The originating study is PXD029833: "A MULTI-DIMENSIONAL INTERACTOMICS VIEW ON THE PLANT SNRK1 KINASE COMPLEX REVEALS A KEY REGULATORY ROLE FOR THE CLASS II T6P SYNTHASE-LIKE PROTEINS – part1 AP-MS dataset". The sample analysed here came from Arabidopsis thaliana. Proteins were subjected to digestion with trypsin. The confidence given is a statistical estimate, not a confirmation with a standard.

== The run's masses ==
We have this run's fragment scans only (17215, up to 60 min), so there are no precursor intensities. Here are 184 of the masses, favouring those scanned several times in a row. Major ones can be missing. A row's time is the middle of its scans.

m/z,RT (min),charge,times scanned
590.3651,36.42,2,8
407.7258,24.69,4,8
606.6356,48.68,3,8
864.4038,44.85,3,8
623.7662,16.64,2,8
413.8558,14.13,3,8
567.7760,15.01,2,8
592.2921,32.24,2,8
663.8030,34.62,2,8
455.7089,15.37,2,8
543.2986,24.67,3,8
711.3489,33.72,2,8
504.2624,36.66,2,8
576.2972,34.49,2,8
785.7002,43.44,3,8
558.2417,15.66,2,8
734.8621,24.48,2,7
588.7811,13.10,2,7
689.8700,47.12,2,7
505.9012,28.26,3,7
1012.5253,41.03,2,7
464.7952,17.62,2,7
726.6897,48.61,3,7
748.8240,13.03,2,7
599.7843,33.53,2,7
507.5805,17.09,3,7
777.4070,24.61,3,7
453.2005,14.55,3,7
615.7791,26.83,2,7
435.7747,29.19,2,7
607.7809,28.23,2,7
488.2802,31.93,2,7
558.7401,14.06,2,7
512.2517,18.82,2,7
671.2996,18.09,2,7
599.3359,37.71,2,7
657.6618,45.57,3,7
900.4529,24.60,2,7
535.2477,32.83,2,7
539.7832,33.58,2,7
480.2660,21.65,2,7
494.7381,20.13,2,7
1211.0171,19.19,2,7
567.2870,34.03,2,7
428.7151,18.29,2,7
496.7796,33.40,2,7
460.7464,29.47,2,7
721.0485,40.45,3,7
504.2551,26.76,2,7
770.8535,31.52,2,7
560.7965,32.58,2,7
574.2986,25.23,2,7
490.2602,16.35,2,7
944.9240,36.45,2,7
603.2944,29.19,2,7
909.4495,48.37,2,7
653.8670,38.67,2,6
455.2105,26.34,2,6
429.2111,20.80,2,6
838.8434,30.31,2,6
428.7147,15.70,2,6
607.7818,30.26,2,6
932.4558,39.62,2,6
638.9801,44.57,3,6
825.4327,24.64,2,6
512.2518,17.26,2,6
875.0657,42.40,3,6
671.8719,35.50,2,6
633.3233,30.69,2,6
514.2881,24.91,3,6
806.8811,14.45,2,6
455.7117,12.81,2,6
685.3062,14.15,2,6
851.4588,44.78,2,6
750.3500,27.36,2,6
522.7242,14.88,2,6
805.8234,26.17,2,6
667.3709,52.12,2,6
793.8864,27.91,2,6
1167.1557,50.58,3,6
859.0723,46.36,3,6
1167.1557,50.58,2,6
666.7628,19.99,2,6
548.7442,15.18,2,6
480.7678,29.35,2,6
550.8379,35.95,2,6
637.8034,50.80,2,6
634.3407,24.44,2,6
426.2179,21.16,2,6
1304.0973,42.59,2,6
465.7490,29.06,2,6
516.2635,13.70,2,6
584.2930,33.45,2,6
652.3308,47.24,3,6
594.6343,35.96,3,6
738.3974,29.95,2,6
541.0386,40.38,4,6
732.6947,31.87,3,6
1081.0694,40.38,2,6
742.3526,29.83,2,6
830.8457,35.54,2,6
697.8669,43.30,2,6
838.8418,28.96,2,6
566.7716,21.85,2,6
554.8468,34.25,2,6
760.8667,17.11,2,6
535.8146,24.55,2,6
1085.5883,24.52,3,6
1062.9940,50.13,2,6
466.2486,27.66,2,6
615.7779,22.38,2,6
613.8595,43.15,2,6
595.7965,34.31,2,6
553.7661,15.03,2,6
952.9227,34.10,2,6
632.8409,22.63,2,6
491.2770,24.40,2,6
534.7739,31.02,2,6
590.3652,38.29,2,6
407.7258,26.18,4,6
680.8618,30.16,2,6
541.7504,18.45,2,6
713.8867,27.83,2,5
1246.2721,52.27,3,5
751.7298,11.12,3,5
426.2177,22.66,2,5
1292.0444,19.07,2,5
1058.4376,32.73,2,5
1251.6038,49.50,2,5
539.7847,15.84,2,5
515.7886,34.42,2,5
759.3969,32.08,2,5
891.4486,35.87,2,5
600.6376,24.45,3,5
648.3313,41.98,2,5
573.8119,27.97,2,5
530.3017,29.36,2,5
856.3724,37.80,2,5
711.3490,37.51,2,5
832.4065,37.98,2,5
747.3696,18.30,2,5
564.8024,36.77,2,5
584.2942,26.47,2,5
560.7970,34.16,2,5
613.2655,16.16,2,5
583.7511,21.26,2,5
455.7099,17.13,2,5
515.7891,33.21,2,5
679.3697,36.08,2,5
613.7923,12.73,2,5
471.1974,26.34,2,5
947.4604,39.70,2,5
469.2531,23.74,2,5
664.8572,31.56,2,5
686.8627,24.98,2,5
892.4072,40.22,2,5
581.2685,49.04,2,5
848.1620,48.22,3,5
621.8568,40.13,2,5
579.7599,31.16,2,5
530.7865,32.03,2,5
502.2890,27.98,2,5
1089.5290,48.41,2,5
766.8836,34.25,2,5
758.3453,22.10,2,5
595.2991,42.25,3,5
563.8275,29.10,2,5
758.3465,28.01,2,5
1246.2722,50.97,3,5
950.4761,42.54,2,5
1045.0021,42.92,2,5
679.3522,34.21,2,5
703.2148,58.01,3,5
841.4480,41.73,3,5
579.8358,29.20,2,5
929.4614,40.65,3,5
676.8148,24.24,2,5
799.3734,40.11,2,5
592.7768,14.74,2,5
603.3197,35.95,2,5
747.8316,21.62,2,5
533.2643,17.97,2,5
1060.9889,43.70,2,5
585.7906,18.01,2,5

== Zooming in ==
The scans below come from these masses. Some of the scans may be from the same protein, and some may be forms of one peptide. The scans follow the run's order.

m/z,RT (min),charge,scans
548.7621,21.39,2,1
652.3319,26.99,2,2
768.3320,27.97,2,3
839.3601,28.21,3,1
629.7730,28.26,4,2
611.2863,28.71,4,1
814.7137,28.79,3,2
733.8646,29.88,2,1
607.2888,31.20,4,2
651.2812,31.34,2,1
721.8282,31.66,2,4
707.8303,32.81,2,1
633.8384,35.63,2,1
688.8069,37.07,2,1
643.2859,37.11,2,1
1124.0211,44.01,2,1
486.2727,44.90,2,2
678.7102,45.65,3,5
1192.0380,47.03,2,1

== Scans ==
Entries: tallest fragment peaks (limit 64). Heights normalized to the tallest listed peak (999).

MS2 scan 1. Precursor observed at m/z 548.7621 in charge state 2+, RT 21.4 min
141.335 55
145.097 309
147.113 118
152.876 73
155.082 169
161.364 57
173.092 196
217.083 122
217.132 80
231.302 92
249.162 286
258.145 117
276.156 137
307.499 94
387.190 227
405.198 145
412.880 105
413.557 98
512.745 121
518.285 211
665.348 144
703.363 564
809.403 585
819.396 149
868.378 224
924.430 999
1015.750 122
Explained peaks:
y_1: 147.113
y_2: 276.156
y_3: 405.198
y_4: 518.285
y_5: 665.348
y_7: 809.403
y_8: 924.430
b_2: 173.092
y_2-H2O: 258.145
y_3-H2O: 387.190
b_2-H2O: 155.082
a_2: 145.097
internal TD: 217.083
Candidate: ATDGSFIEEK
Match confidence: high, 99%
Other contenders: none close

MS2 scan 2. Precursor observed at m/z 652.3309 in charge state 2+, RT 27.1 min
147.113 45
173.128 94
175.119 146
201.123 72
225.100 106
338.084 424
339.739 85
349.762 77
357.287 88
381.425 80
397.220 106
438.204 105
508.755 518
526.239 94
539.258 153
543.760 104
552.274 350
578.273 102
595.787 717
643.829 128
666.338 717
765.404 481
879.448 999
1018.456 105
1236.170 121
Explained peaks:
y_1: 175.119
y_5: 666.338
y_6: 765.404
y_7: 879.448
y_8(2+): 508.755
y_9(2+): 552.274
y_10(2+): 595.787
b_2: 201.123
b_5: 539.258
y_4-NH3: 578.273
y_9-NH3(2+): 543.760
a_2: 173.128
internal SH: 225.100
Candidate: ISSHNVAYWAR
Match confidence: high, 99%
Other contenders: none close

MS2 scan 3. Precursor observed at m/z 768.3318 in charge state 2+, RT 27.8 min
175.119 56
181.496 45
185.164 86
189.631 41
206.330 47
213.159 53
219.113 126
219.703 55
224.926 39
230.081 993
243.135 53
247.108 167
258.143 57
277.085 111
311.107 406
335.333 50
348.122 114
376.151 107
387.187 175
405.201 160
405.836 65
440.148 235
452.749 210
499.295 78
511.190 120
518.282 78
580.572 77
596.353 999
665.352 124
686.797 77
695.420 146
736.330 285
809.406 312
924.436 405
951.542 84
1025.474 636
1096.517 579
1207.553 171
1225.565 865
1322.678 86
Relative to scan 1, the neutral mass is about 439.14 Da heavier. Shared peaks include scan 1's y_3, y_4, y_5, y_7 and y_8.
Explained peaks:
y_3: 405.201
y_4: 518.282
y_5: 665.352
y_7: 809.406
y_8: 924.436
y_9: 1025.474
y_10: 1096.517
y_11: 1225.565
y_12(2+): 686.797
b_2: 311.107
b_3: 440.148
b_4: 511.190
y_2-H2O: 258.143
y_3-H2O: 387.187
y_11-H2O: 1207.553
b_2-CH4SO: 247.108
b_3-CH4SO: 376.151
p-CH4SO(2+): 736.330
internal IE: 243.135
internal M[Oxidation]E: 277.085
internal M[Oxidation]EA: 348.122
Candidate: YM[Oxidation]EATDGSFIEEK
Match confidence: high, 99%
Other contenders: none close

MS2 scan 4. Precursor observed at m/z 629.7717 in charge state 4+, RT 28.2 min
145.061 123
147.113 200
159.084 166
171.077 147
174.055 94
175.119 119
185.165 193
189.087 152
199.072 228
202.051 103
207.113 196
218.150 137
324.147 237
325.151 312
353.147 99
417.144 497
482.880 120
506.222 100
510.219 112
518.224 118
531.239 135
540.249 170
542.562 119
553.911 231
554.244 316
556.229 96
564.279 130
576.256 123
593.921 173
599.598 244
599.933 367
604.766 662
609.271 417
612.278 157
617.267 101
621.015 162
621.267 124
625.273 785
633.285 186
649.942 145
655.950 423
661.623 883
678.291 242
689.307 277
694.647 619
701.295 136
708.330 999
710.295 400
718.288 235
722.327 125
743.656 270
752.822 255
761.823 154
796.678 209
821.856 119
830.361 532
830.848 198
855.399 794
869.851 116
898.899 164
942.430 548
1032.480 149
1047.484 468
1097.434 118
Explained peaks:
y_1: 147.113
y_2: 218.150
y_4: 564.279
y_6: 708.330
y_7: 855.399
y_8: 942.430
y_9(2+): 540.249
y_11(2+): 633.285
y_13(2+): 761.823
y_14(2+): 830.361
y_14(3+): 553.911
y_15(2+): 898.899
y_15(3+): 599.598
y_16(3+): 661.623
y_17(3+): 694.647
y_18(3+): 743.656
y_9-H2O(2+): 531.239
y_13-H2O(2+): 752.822
y_14-NH3(2+): 821.856
b_2-H2O: 199.072
b_4-H2O: 417.144
b_10-H2O(2+): 617.267
b_12-H2O(2+): 710.295
a_2: 189.087
p-H2O(4+): 625.273
internal GS: 145.061
internal WH: 324.147
y_14(3+) 13C: 554.244
y_15(3+) 13C: 599.933
Candidate: ESAM[Oxidation]VWHHQEADHSFGSW[Dioxidation]QAK
Match confidence: fairly high, 85%
Other contenders: none close

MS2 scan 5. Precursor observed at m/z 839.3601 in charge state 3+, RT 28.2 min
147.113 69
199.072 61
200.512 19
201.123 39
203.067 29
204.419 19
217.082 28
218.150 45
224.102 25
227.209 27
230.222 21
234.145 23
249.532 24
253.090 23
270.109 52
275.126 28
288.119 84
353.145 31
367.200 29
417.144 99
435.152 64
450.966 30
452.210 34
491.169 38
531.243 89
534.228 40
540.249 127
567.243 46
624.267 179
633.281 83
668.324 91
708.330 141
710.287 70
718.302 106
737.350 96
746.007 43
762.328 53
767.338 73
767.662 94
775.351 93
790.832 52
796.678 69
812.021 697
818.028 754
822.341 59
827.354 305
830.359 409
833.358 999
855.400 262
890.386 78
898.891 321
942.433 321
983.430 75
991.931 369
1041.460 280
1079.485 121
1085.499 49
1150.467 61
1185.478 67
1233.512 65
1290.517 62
The same neutral mass as scan 4, at another charge and at about the same time. The peaks in common include scan 4's y_2, y_6, y_7, y_8, y_9(2+), y_11(2+), y_14(2+) and y_15(2+).
Explained peaks:
y_1: 147.113
y_2: 218.150
y_6: 708.330
y_7: 855.400
y_8: 942.433
y_9: 1079.485
y_9(2+): 540.249
y_11(2+): 633.281
y_14(2+): 830.359
y_15(2+): 898.891
y_16(2+): 991.931
y_17(2+): 1041.460
y_19(3+): 767.338
b_2: 217.082
b_3: 288.119
b_4: 435.152
b_5: 534.228
b_20(2+): 1185.478
y_2-NH3: 201.123
y_9-H2O(2+): 531.243
y_15-NH3(2+): 890.386
b_2-H2O: 199.072
b_3-H2O: 270.109
b_4-H2O: 417.144
b_10-H2O: 1233.512
b_12-H2O(2+): 710.287
b_14-H2O(2+): 822.341
p-CH4SO(3+): 818.028
p-H2O(3+): 833.358
internal HH: 275.126
Candidate: ESAM[Oxidation]VWHHQEADHSFGSW[Dioxidation]QAK
Match confidence: fairly high, 85%
Other contenders: none close

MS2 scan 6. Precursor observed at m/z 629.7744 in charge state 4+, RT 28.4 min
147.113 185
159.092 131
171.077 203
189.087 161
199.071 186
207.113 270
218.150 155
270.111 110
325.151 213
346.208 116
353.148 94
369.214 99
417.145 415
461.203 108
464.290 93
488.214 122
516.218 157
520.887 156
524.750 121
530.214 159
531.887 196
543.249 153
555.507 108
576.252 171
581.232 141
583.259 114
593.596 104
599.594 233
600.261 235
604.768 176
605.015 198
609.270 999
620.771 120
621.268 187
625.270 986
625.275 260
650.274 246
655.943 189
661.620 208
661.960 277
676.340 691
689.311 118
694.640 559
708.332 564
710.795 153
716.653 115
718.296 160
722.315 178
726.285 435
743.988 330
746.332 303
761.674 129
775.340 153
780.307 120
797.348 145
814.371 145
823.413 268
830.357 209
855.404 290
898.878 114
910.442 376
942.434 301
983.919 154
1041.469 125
Explained peaks:
y_1: 147.113
y_2: 218.150
y_3: 346.208
y_6: 708.332
y_7: 855.404
y_8: 942.434
y_14(2+): 830.357
y_15(2+): 898.878
y_15(3+): 599.594
y_16(3+): 661.620
y_17(2+): 1041.469
y_17(3+): 694.640
b_2-H2O: 199.071
b_3-H2O: 270.111
b_4-H2O: 417.145
b_5-H2O: 516.218
b_12-NH3(2+): 710.795
a_2: 189.087
p-H2O(4+): 625.270
internal WHH: 461.203
imm(W): 159.092
y_16(3+) 13C: 661.960
Candidate: ESAM[Oxidation]VWHHQEADHSFGSW[Dioxidation]QAK
Match confidence: low, 40%
Other contenders: ESAM[Oxidation]VW[Dioxidation]HHQEADHSFGSWQAK (very low, 35%)

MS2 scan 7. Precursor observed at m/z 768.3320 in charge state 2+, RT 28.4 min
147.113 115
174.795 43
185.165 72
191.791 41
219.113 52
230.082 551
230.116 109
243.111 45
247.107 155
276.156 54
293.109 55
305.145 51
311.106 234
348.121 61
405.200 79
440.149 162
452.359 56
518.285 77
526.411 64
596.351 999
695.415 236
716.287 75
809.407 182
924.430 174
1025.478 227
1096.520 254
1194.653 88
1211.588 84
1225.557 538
Same precursor as scan 3. Shared peaks include that scan's b_3, y_3, y_4, y_7, y_8, y_9, y_10 and y_11.
Explained peaks:
y_1: 147.113
y_2: 276.156
y_3: 405.200
y_4: 518.285
y_7: 809.407
y_8: 924.430
y_9: 1025.478
y_10: 1096.520
y_11: 1225.557
b_2: 311.106
b_3: 440.149
b_2-CH4SO: 247.107
internal M[Oxidation]EA: 348.121
Candidate: YM[Oxidation]EATDGSFIEEK
Match confidence: high, 99%
Other contenders: none close

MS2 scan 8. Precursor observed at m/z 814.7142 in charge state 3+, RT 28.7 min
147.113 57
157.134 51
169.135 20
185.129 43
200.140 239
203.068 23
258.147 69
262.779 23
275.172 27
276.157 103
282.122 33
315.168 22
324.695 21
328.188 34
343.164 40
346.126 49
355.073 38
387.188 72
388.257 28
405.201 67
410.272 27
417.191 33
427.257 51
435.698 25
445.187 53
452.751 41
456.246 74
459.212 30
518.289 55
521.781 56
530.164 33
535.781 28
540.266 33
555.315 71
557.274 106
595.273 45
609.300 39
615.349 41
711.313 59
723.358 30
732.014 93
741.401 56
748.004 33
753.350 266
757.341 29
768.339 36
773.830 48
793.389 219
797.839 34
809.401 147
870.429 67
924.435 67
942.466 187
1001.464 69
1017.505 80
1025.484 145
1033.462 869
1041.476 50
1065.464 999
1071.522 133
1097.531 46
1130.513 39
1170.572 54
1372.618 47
Against scan 7, this peptide measures about 906.47 Da heavier. The peaks in common include scan 7's y_1, y_2, y_3, y_4, y_7, y_8 and y_9.
Explained peaks:
y_1: 147.113
y_2: 276.157
y_3: 405.201
y_4: 518.289
y_7: 809.401
y_8: 924.435
y_9: 1025.484
y_12: 1372.618
y_13(2+): 768.339
y_18(2+): 1065.464
y_19(3+): 753.350
b_2: 185.129
b_4: 410.272
b_9(2+): 535.781
b_10(2+): 609.300
y_2-H2O: 258.147
y_3-H2O: 387.188
y_18-CH4SO(2+): 1033.462
a_2: 157.134
p-CH4SO(3+): 793.389
internal PVM[Oxidation]NH: 595.273
Candidate: IAKPVM[Oxidation]NHYM[Oxidation]EATDGSFIEEK
Match confidence: high, 99%
Other contenders: none close

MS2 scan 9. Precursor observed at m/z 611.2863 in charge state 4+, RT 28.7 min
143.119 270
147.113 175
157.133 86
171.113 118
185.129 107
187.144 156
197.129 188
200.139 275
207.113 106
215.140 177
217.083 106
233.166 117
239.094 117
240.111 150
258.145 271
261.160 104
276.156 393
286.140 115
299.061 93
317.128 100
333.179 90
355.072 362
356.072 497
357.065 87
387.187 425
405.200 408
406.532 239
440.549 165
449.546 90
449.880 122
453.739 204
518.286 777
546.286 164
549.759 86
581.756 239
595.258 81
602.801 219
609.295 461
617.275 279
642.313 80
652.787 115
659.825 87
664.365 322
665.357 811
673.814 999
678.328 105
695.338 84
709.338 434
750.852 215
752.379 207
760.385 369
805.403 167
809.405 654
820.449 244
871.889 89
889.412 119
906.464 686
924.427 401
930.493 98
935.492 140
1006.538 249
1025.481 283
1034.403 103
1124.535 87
The same neutral mass as scan 8, in a different charge state and at about the same time. Recurring here: scan 8's b_10(2+), y_1, y_2, y_3, y_4, y_7, y_8 and y_9.
Explained peaks:
y_1: 147.113
y_2: 276.156
y_3: 405.200
y_4: 518.286
y_5: 665.357
y_5(2+): 333.179
y_6: 752.379
y_7: 809.405
y_8: 924.427
y_9: 1025.481
b_2: 185.129
b_10(2+): 609.295
b_10(3+): 406.532
b_11(2+): 673.814
b_11(3+): 449.546
b_12(2+): 709.338
y_2-H2O: 258.145
y_3-H2O: 387.187
b_4-NH3(2+): 197.129
b_13-H2O(2+): 750.852
a_2: 157.133
internal AK: 200.139
internal TD: 217.083
internal FI-CO: 233.166
internal FI: 261.160
b_11(3+) 13C: 449.880
Candidate: IAKPVM[Oxidation]NHYM[Oxidation]EATDGSFIEEK
Match confidence: high, 98%
Other contenders: none close

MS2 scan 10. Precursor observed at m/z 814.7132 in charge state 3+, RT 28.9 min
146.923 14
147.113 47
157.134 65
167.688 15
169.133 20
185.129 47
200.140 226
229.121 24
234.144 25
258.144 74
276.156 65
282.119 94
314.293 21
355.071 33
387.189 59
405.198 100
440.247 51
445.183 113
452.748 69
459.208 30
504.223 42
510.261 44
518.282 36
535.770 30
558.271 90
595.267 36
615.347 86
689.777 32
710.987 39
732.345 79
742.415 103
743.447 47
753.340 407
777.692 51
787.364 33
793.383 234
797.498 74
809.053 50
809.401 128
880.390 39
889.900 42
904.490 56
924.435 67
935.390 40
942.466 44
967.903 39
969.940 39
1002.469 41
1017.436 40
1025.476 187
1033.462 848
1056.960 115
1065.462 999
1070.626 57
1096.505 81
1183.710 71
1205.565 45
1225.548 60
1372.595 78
Same neutral mass as scan 9, at another charge and at about the same time. Recurring here: scan 9's b_2, y_1, y_2, y_3, y_4, y_7, y_8 and y_9.
Explained peaks:
y_1: 147.113
y_2: 276.156
y_3: 405.198
y_4: 518.282
y_7: 809.401
y_8: 924.435
y_9: 1025.476
y_11: 1225.548
y_12: 1372.595
y_18(2+): 1065.462
y_19(3+): 753.340
b_2: 185.129
y_2-H2O: 258.144
y_3-H2O: 387.189
y_18-CH4SO(2+): 1033.462
b_16-H2O(2+): 880.390
a_2: 157.134
p-CH4SO(3+): 793.383
internal PVM[Oxidation]NH: 595.267
Candidate: IAKPVM[Oxidation]NHYM[Oxidation]EATDGSFIEEK
Match confidence: high, 99%
Other contenders: none close
Likely interfering peptide: SGHYIVEVKPQGVSK, charge 2, m/z 814.44; its peaks: y_2 234.144, b_3 282.119, b_4 445.183, b_5 558.271, y_6 615.347, y_10 1070.626, y_11 1183.710

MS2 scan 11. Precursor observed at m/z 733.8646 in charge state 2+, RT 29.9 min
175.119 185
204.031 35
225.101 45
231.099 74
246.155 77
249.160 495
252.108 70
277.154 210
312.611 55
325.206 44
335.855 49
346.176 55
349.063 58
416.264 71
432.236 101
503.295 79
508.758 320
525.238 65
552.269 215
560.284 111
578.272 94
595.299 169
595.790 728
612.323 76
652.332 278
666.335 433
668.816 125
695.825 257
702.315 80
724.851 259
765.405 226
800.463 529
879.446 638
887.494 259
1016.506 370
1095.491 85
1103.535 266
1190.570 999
Relative to scan 2, this peptide measures about 163.07 Da heavier. Shared peaks include that scan's y_1, y_5, y_6, y_7, y_8(2+), y_9(2+) and y_10(2+). Shifted by that mass: that scan's b_5 to 702.315 (b_6 here).
Explained peaks:
y_1: 175.119
y_2: 246.155
y_3: 432.236
y_4: 595.299
y_5: 666.335
y_6: 765.405
y_7: 879.446
y_8: 1016.506
y_8(2+): 508.758
y_9: 1103.535
y_9(2+): 552.269
y_10: 1190.570
y_10(2+): 595.790
y_11(2+): 652.332
b_2: 277.154
b_6: 702.315
y_4-NH3: 578.272
b_3-H2O: 346.176
a_2: 249.160
p-H2O(2+): 724.851
internal HN: 252.108
Candidate: YISSHNVAYWAR
Match confidence: high, 99%
Other contenders: none close

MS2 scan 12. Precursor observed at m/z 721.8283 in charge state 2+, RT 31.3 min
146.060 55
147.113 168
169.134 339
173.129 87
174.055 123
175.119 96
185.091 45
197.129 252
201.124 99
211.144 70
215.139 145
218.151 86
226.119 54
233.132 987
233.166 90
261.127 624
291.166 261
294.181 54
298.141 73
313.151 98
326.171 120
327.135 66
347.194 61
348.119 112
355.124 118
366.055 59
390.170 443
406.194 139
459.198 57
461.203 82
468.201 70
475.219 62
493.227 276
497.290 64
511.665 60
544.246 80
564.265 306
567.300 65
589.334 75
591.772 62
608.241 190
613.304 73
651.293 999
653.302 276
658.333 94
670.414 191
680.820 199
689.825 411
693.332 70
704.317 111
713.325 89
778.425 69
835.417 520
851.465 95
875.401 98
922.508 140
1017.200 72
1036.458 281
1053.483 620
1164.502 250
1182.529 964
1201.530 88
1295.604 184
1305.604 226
Explained peaks:
y_1: 147.113
y_3: 291.166
y_4: 406.194
y_5: 493.227
y_6: 564.265
y_7: 651.293
y_9: 835.417
y_10: 1053.483
y_11: 1182.529
y_11(2+): 591.772
y_12: 1295.604
b_2: 261.127
b_3: 390.170
b_4: 608.241
y_5-H2O: 475.219
y_8-H2O: 704.317
y_10-NH3: 1036.458
b_2-CH4SO: 197.129
b_3-CH4SO: 326.171
a_2: 233.132
p-CH4SO(2+): 689.825
internal EW[Dioxidation]: 348.119
internal LEW[Dioxidation]: 461.203
Candidate: M[Oxidation]LEW[Dioxidation]LASASDGSK
Match confidence: fairly high, 90%
Other contenders: none close

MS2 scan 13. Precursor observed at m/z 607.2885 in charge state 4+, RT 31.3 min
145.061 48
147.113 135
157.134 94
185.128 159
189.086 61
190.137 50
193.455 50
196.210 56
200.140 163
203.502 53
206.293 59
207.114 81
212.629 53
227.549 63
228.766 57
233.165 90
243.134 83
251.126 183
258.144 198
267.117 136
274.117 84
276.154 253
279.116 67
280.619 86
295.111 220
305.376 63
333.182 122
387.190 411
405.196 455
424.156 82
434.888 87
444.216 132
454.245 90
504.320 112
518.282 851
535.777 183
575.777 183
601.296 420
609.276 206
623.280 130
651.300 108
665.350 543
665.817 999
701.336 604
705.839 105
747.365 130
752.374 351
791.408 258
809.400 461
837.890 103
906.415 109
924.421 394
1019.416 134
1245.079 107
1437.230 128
Against scan 9, the neutral mass is about 15.99 Da lighter. The peaks in common include scan 9's y_2, y_3, y_4, y_5, y_5(2+), y_6, y_7 and y_8. Shifted by that mass, divided by the ion's charge: that scan's b_10(2+) to 601.296, b_11(2+) to 665.817, b_11(3+) to 444.216, b_12(2+) to 701.336.
Explained peaks:
y_1: 147.113
y_2: 276.154
y_3: 405.196
y_4: 518.282
y_5: 665.350
y_5(2+): 333.182
y_6: 752.374
y_7: 809.400
y_8: 924.421
b_2: 185.128
b_8(2+): 454.245
b_9(2+): 535.777
b_10(2+): 601.296
b_11(2+): 665.817
b_11(3+): 444.216
b_12(2+): 701.336
b_15(2+): 837.890
y_2-H2O: 258.144
y_3-H2O: 387.190
y_8-H2O: 906.415
a_2: 157.134
internal GS: 145.061
internal AK: 200.140
internal IE: 243.134
internal YM-CO: 267.117
internal YM: 295.111
internal YME: 424.156
Candidate: IAKPVM[Oxidation]NHYMEATDGSFIEEK
Match confidence: high, 98%
Other contenders: none close

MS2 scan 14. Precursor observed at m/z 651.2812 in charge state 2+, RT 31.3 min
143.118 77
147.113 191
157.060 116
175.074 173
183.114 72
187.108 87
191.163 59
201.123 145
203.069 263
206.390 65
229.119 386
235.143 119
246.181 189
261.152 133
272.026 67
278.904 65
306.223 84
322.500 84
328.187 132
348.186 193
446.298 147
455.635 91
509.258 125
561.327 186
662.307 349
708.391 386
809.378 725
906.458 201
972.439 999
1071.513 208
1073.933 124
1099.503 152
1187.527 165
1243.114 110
Explained peaks:
y_1: 147.113
y_2: 246.181
y_4: 446.298
y_5: 561.327
y_6: 708.391
y_9: 1099.503
b_2: 203.069
y_8-CH4SO: 906.458
a_2: 175.074
Candidate: SDEDM[Oxidation]FDSIVK
Match confidence: high, 99%
Other contenders: none close
Likely interfering peptide: IDVYFNEASGGK, charge 2, m/z 650.31; its peaks: b_2 229.119, b_3 328.187, y_4 348.186, y_7 662.307, y_8 809.378, y_9 972.439, y_10 1071.513

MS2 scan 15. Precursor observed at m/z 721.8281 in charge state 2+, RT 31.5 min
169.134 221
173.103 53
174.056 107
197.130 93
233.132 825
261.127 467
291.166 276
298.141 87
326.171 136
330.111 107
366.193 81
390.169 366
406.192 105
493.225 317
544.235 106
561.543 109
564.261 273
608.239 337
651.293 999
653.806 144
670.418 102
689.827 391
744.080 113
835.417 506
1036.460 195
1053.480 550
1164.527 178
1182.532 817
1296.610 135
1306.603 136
The same precursor as scan 12 and at about the same time. Recurring here: scan 12's y_3, y_4, y_5, y_6, y_7, y_9, y_10 and y_11.
Explained peaks:
y_3: 291.166
y_4: 406.192
y_5: 493.225
y_6: 564.261
y_7: 651.293
y_9: 835.417
y_10: 1053.480
y_11: 1182.532
b_2: 261.127
b_3: 390.169
b_4: 608.239
y_10-NH3: 1036.460
y_11-H2O: 1164.527
b_2-CH4SO: 197.130
b_3-CH4SO: 326.171
a_2: 233.132
p-CH4SO(2+): 689.827
Candidate: M[Oxidation]LEW[Dioxidation]LASASDGSK
Match confidence: fairly high, 90%
Other contenders: none close

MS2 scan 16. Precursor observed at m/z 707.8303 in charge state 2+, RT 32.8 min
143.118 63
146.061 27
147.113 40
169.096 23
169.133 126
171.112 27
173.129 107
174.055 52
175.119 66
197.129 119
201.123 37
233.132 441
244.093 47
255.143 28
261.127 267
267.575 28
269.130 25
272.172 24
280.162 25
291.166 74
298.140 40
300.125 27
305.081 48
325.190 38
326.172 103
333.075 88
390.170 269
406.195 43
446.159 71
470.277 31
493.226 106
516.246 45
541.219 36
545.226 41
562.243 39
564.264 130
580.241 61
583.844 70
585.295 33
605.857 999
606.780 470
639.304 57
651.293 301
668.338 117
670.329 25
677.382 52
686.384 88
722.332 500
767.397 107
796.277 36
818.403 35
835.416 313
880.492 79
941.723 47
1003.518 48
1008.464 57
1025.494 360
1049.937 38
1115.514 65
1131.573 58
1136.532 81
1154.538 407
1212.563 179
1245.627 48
Compared with scan 15, the neutral mass is about 28.00 Da lighter. The peaks in common include that scan's b_2, b_3, y_3, y_4, y_5, y_6, y_7 and y_9. Shifted by that mass: scan 15's b_4 to 580.241, y_10 to 1025.494, y_11 to 1154.538.
Explained peaks:
y_1: 147.113
y_3: 291.166
y_4: 406.195
y_5: 493.226
y_6: 564.264
y_7: 651.293
y_8: 722.332
y_9: 835.416
y_10: 1025.494
y_11: 1154.538
b_2: 261.127
b_3: 390.170
b_4: 580.241
y_10-NH3: 1008.464
y_11-H2O: 1136.532
b_2-CH4SO: 197.129
b_3-CH4SO: 326.172
b_4-CH4SO: 516.246
a_2: 233.132
Candidate: M[Oxidation]LEW[Trp->Kynurenin]LASASDGSK
Match confidence: fairly high, 90%
Other contenders: none close

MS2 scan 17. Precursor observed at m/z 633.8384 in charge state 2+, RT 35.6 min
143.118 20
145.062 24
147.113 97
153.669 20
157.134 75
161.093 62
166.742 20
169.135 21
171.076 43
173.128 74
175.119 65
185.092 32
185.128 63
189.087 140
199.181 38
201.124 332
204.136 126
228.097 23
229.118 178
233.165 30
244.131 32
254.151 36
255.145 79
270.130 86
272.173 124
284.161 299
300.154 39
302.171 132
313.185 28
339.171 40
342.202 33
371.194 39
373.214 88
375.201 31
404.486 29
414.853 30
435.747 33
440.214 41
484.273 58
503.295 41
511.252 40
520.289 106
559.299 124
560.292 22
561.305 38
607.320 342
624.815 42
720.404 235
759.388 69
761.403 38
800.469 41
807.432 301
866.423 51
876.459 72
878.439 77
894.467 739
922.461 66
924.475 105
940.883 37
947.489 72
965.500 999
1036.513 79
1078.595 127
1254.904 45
Explained peaks:
y_1: 175.119
y_2: 272.173
y_4: 520.289
y_5: 607.320
y_6: 720.404
y_7: 807.432
y_9: 965.500
y_10: 1078.595
b_2: 189.087
b_3: 302.171
b_4: 373.214
b_9: 894.467
y_2-NH3: 255.145
y_9-H2O: 947.489
b_2-H2O: 171.076
b_3-H2O: 284.161
b_9-H2O: 876.459
a_2: 161.093
internal IA-CO: 157.134
internal SI-CO: 173.128
internal IA: 185.128
internal SI: 201.124
Candidate: TSIASSLSFTPR
Match confidence: high, 99%
Other contenders: none close

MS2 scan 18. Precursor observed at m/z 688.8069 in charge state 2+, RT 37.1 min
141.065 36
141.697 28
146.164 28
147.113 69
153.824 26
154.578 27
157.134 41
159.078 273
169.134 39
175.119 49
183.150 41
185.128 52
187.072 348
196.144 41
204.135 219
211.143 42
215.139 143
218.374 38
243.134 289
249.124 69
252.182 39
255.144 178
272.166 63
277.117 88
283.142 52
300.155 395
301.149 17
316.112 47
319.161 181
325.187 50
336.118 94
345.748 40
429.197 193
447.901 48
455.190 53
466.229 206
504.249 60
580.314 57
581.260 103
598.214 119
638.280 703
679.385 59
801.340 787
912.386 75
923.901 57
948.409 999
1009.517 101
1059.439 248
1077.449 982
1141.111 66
Explained peaks:
y_1: 147.113
y_2: 204.135
y_3: 319.161
y_4: 466.229
y_5: 581.260
y_6: 638.280
y_7: 801.340
y_8: 948.409
y_9: 1077.449
b_2: 187.072
b_3: 300.155
b_4: 429.197
y_3-H2O: 301.149
y_9-H2O: 1059.439
a_2: 159.078
internal AI-CO: 157.134
internal AI: 185.128
internal IE-CO: 215.139
internal IE: 243.134
internal EF-CO: 249.124
internal EF: 277.117
internal YGD: 336.118
Candidate: DAIEFYGDFDGK
Match confidence: high, 99%
Other contenders: none close

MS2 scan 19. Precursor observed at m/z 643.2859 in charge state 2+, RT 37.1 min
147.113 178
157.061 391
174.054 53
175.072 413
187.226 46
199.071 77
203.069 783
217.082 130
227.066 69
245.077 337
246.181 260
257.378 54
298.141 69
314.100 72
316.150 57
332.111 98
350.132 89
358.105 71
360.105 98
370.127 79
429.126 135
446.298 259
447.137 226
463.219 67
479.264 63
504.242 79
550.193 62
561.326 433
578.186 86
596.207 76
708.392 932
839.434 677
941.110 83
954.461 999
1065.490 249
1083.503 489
Relative to scan 14, this peptide measures about 15.99 Da lighter. Shared peaks include scan 14's b_2, y_1, y_2, y_4, y_5 and y_6. Shifted by that mass: scan 14's y_9 to 1083.503.
Explained peaks:
y_1: 147.113
y_2: 246.181
y_4: 446.298
y_5: 561.326
y_6: 708.392
y_7: 839.434
y_8: 954.461
y_9: 1083.503
b_2: 203.069
b_3: 332.111
b_4: 447.137
y_9-H2O: 1065.490
b_3-H2O: 314.100
b_4-H2O: 429.126
a_2: 175.072
internal DE-CO: 217.082
internal DE-H2O: 227.066
internal DE: 245.077
internal DSI-H2O: 298.141
internal DSI: 316.150
internal FDS: 350.132
internal DED: 360.105
internal FDSI: 463.219
Candidate: SDEDMFDSIVK
Match confidence: high, 99%
Other contenders: none close

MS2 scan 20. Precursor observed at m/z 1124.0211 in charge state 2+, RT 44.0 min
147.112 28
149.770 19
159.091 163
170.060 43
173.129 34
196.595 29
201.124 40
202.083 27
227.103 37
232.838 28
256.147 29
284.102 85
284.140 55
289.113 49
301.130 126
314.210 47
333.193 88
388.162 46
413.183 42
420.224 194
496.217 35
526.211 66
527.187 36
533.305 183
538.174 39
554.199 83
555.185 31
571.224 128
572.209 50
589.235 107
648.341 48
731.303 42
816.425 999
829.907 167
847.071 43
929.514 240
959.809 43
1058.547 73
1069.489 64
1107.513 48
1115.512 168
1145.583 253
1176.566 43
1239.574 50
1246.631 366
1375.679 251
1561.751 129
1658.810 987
Explained peaks:
y_1: 147.112
y_2: 333.193
y_3: 420.224
y_4: 533.305
y_5: 648.341
y_7: 816.425
y_8: 929.514
y_9: 1058.547
y_10: 1145.583
y_11: 1246.631
y_12: 1375.679
y_13: 1561.751
y_14: 1658.810
y_14(2+): 829.907
b_2: 301.130
b_3: 388.162
b_5: 589.235
b_2-NH3: 284.102
b_5-H2O: 571.224
b_5-NH3: 572.209
p-NH3(2+): 1115.512
internal LS-CO: 173.129
internal LS: 201.124
internal NS: 202.083
internal PW-CO: 256.147
internal PW: 284.140
internal SNS: 289.113
internal PWE: 413.183
imm(W): 159.091
Candidate: WNSNSPWETSELPADLSWK
Match confidence: high, 99%
Other contenders: none close

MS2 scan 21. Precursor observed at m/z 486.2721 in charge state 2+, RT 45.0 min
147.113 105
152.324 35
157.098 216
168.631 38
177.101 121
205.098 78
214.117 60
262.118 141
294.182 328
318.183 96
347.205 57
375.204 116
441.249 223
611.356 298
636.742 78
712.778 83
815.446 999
Explained peaks:
y_1: 147.113
y_2: 294.182
y_3: 441.249
y_5: 611.356
y_7: 815.446
b_2: 157.098
b_3: 214.117
internal GF-CO: 177.101
internal GF: 205.098
internal GFG: 262.118
internal FGL: 318.183
internal GFGL: 375.204
Candidate: GVGFGLFFK
Match confidence: high, 99%
Other contenders: none close

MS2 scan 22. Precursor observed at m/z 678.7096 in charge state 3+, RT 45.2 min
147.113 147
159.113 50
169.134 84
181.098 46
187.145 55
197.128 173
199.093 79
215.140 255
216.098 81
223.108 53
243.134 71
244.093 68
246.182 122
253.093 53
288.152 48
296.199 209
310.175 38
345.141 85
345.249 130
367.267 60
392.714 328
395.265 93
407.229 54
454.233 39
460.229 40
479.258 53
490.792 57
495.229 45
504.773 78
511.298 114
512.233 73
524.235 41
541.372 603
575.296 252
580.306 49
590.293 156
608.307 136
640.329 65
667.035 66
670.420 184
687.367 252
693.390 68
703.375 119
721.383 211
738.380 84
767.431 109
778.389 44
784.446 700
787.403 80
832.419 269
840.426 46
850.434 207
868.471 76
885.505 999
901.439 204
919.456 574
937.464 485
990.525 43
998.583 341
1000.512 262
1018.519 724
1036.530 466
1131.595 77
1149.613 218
Explained peaks:
y_1: 147.113
y_2: 246.182
y_3: 345.249
y_5: 541.372
y_6: 670.420
y_7: 784.446
y_8: 885.505
y_9: 998.583
b_2: 243.134
b_5: 608.307
b_6: 721.383
b_7: 850.434
b_8: 937.464
b_9: 1036.530
b_10: 1149.613
y_7-NH3: 767.431
y_8-NH3: 868.471
y_9-H2O(2+): 490.792
b_5-H2O: 590.293
b_6-H2O: 703.375
b_7-H2O: 832.419
b_8-H2O: 919.456
b_8-H2O(2+): 460.229
b_9-H2O: 1018.519
b_10-H2O: 1131.595
b_13-H2O(2+): 738.380
b_14-NH3(2+): 787.403
a_2: 215.140
a_5: 580.306
a_6: 693.390
internal PV-CO: 169.134
internal PV: 197.128
internal TN: 216.098
internal NE: 244.093
internal DH: 253.093
internal PVV: 296.199
internal TNE: 345.141
internal PVVV: 395.265
Candidate: ELLDHLESVLTNEPVVVK
Match confidence: high, 99%
Other contenders: none close

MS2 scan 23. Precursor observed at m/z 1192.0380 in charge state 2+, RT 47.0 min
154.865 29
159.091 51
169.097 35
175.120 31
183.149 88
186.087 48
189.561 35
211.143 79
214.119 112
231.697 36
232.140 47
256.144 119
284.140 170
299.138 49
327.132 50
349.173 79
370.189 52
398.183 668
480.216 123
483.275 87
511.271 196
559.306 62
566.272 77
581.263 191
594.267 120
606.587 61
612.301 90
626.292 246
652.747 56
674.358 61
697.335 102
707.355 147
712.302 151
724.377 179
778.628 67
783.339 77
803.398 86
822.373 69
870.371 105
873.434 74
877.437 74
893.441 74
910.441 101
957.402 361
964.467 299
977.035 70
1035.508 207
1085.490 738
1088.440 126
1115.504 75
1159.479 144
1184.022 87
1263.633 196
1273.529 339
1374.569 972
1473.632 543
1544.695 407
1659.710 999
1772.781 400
Explained peaks:
y_3: 349.173
y_4: 480.216
y_5: 581.263
y_6: 712.302
y_7: 783.339
y_8: 870.371
y_9: 957.402
y_10: 1088.440
y_11: 1159.479
y_12: 1273.529
y_13: 1374.569
y_14: 1473.632
y_15: 1544.695
y_16: 1659.710
y_17: 1772.781
y_20(2+): 1085.490
b_2: 214.119
b_6: 724.377
b_8: 910.441
b_5-NH3: 594.267
b_6-NH3: 707.355
b_7-NH3: 822.373
internal NA: 186.087
internal PW-CO: 256.144
internal PW: 284.140
internal NPW: 398.183
internal PWNI: 511.271
internal PWNID: 626.292
internal PWNIDA: 697.335
imm(W): 159.091
Candidate: VNPWNIDAVTNAMSSAMTMSDK
Match confidence: high, 99%
Other contenders: none close

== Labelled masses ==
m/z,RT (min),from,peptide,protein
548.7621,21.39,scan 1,ATDGSFIEEK,TPS11
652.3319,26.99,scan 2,ISSHNVAYWAR,TPS11
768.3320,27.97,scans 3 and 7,YM[Oxidation]EATDGSFIEEK,TPS11
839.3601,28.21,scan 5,ESAM[Oxidation]VWHHQEADHSFGSW[Dioxidation]QAK,TPS11
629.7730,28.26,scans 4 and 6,ESAM[Oxidation]VWHHQEADHSFGSW[Dioxidation]QAK,TPS11
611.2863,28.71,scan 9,IAKPVM[Oxidation]NHYM[Oxidation]EATDGSFIEEK,TPS11
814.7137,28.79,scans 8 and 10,IAKPVM[Oxidation]NHYM[Oxidation]EATDGSFIEEK,TPS11
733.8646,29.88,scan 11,YISSHNVAYWAR,TPS11
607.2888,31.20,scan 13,IAKPVM[Oxidation]NHYMEATDGSFIEEK,TPS11
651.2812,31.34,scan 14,SDEDM[Oxidation]FDSIVK,TPS11
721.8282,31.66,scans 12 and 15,M[Oxidation]LEW[Dioxidation]LASASDGSK,TPS11
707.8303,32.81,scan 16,M[Oxidation]LEW[Trp->Kynurenin]LASASDGSK,TPS11
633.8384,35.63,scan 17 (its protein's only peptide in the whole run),TSIASSLSFTPR,ELF5 (rests on one peptide)
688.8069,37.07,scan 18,DAIEFYGDFDGK,PRXIIF
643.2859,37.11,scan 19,SDEDMFDSIVK,TPS11
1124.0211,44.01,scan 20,WNSNSPWETSELPADLSWK,TPS11
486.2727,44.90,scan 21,GVGFGLFFK,TPS11
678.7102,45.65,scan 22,ELLDHLESVLTNEPVVVK,TPS11
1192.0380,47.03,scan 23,VNPWNIDAVTNAMSSAMTMSDK,TPS11

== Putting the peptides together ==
- Scans 1, 2, 3, 4, 5, 7, 8, 9, 10, 11, 12, 13, 14, 15, 16, 19, 20, 21, 22 and 23: 12 peptides of Probable alpha,alpha-trehalose-phosphate synthase [UDP-forming] 11 (TPS11, Q9ZV48). These scans cover residues 486-507, 519-530, 550-558, 656-674, 676-735, 780-790 and 827-839 of its 862 residues. Scan 6 may belong here too.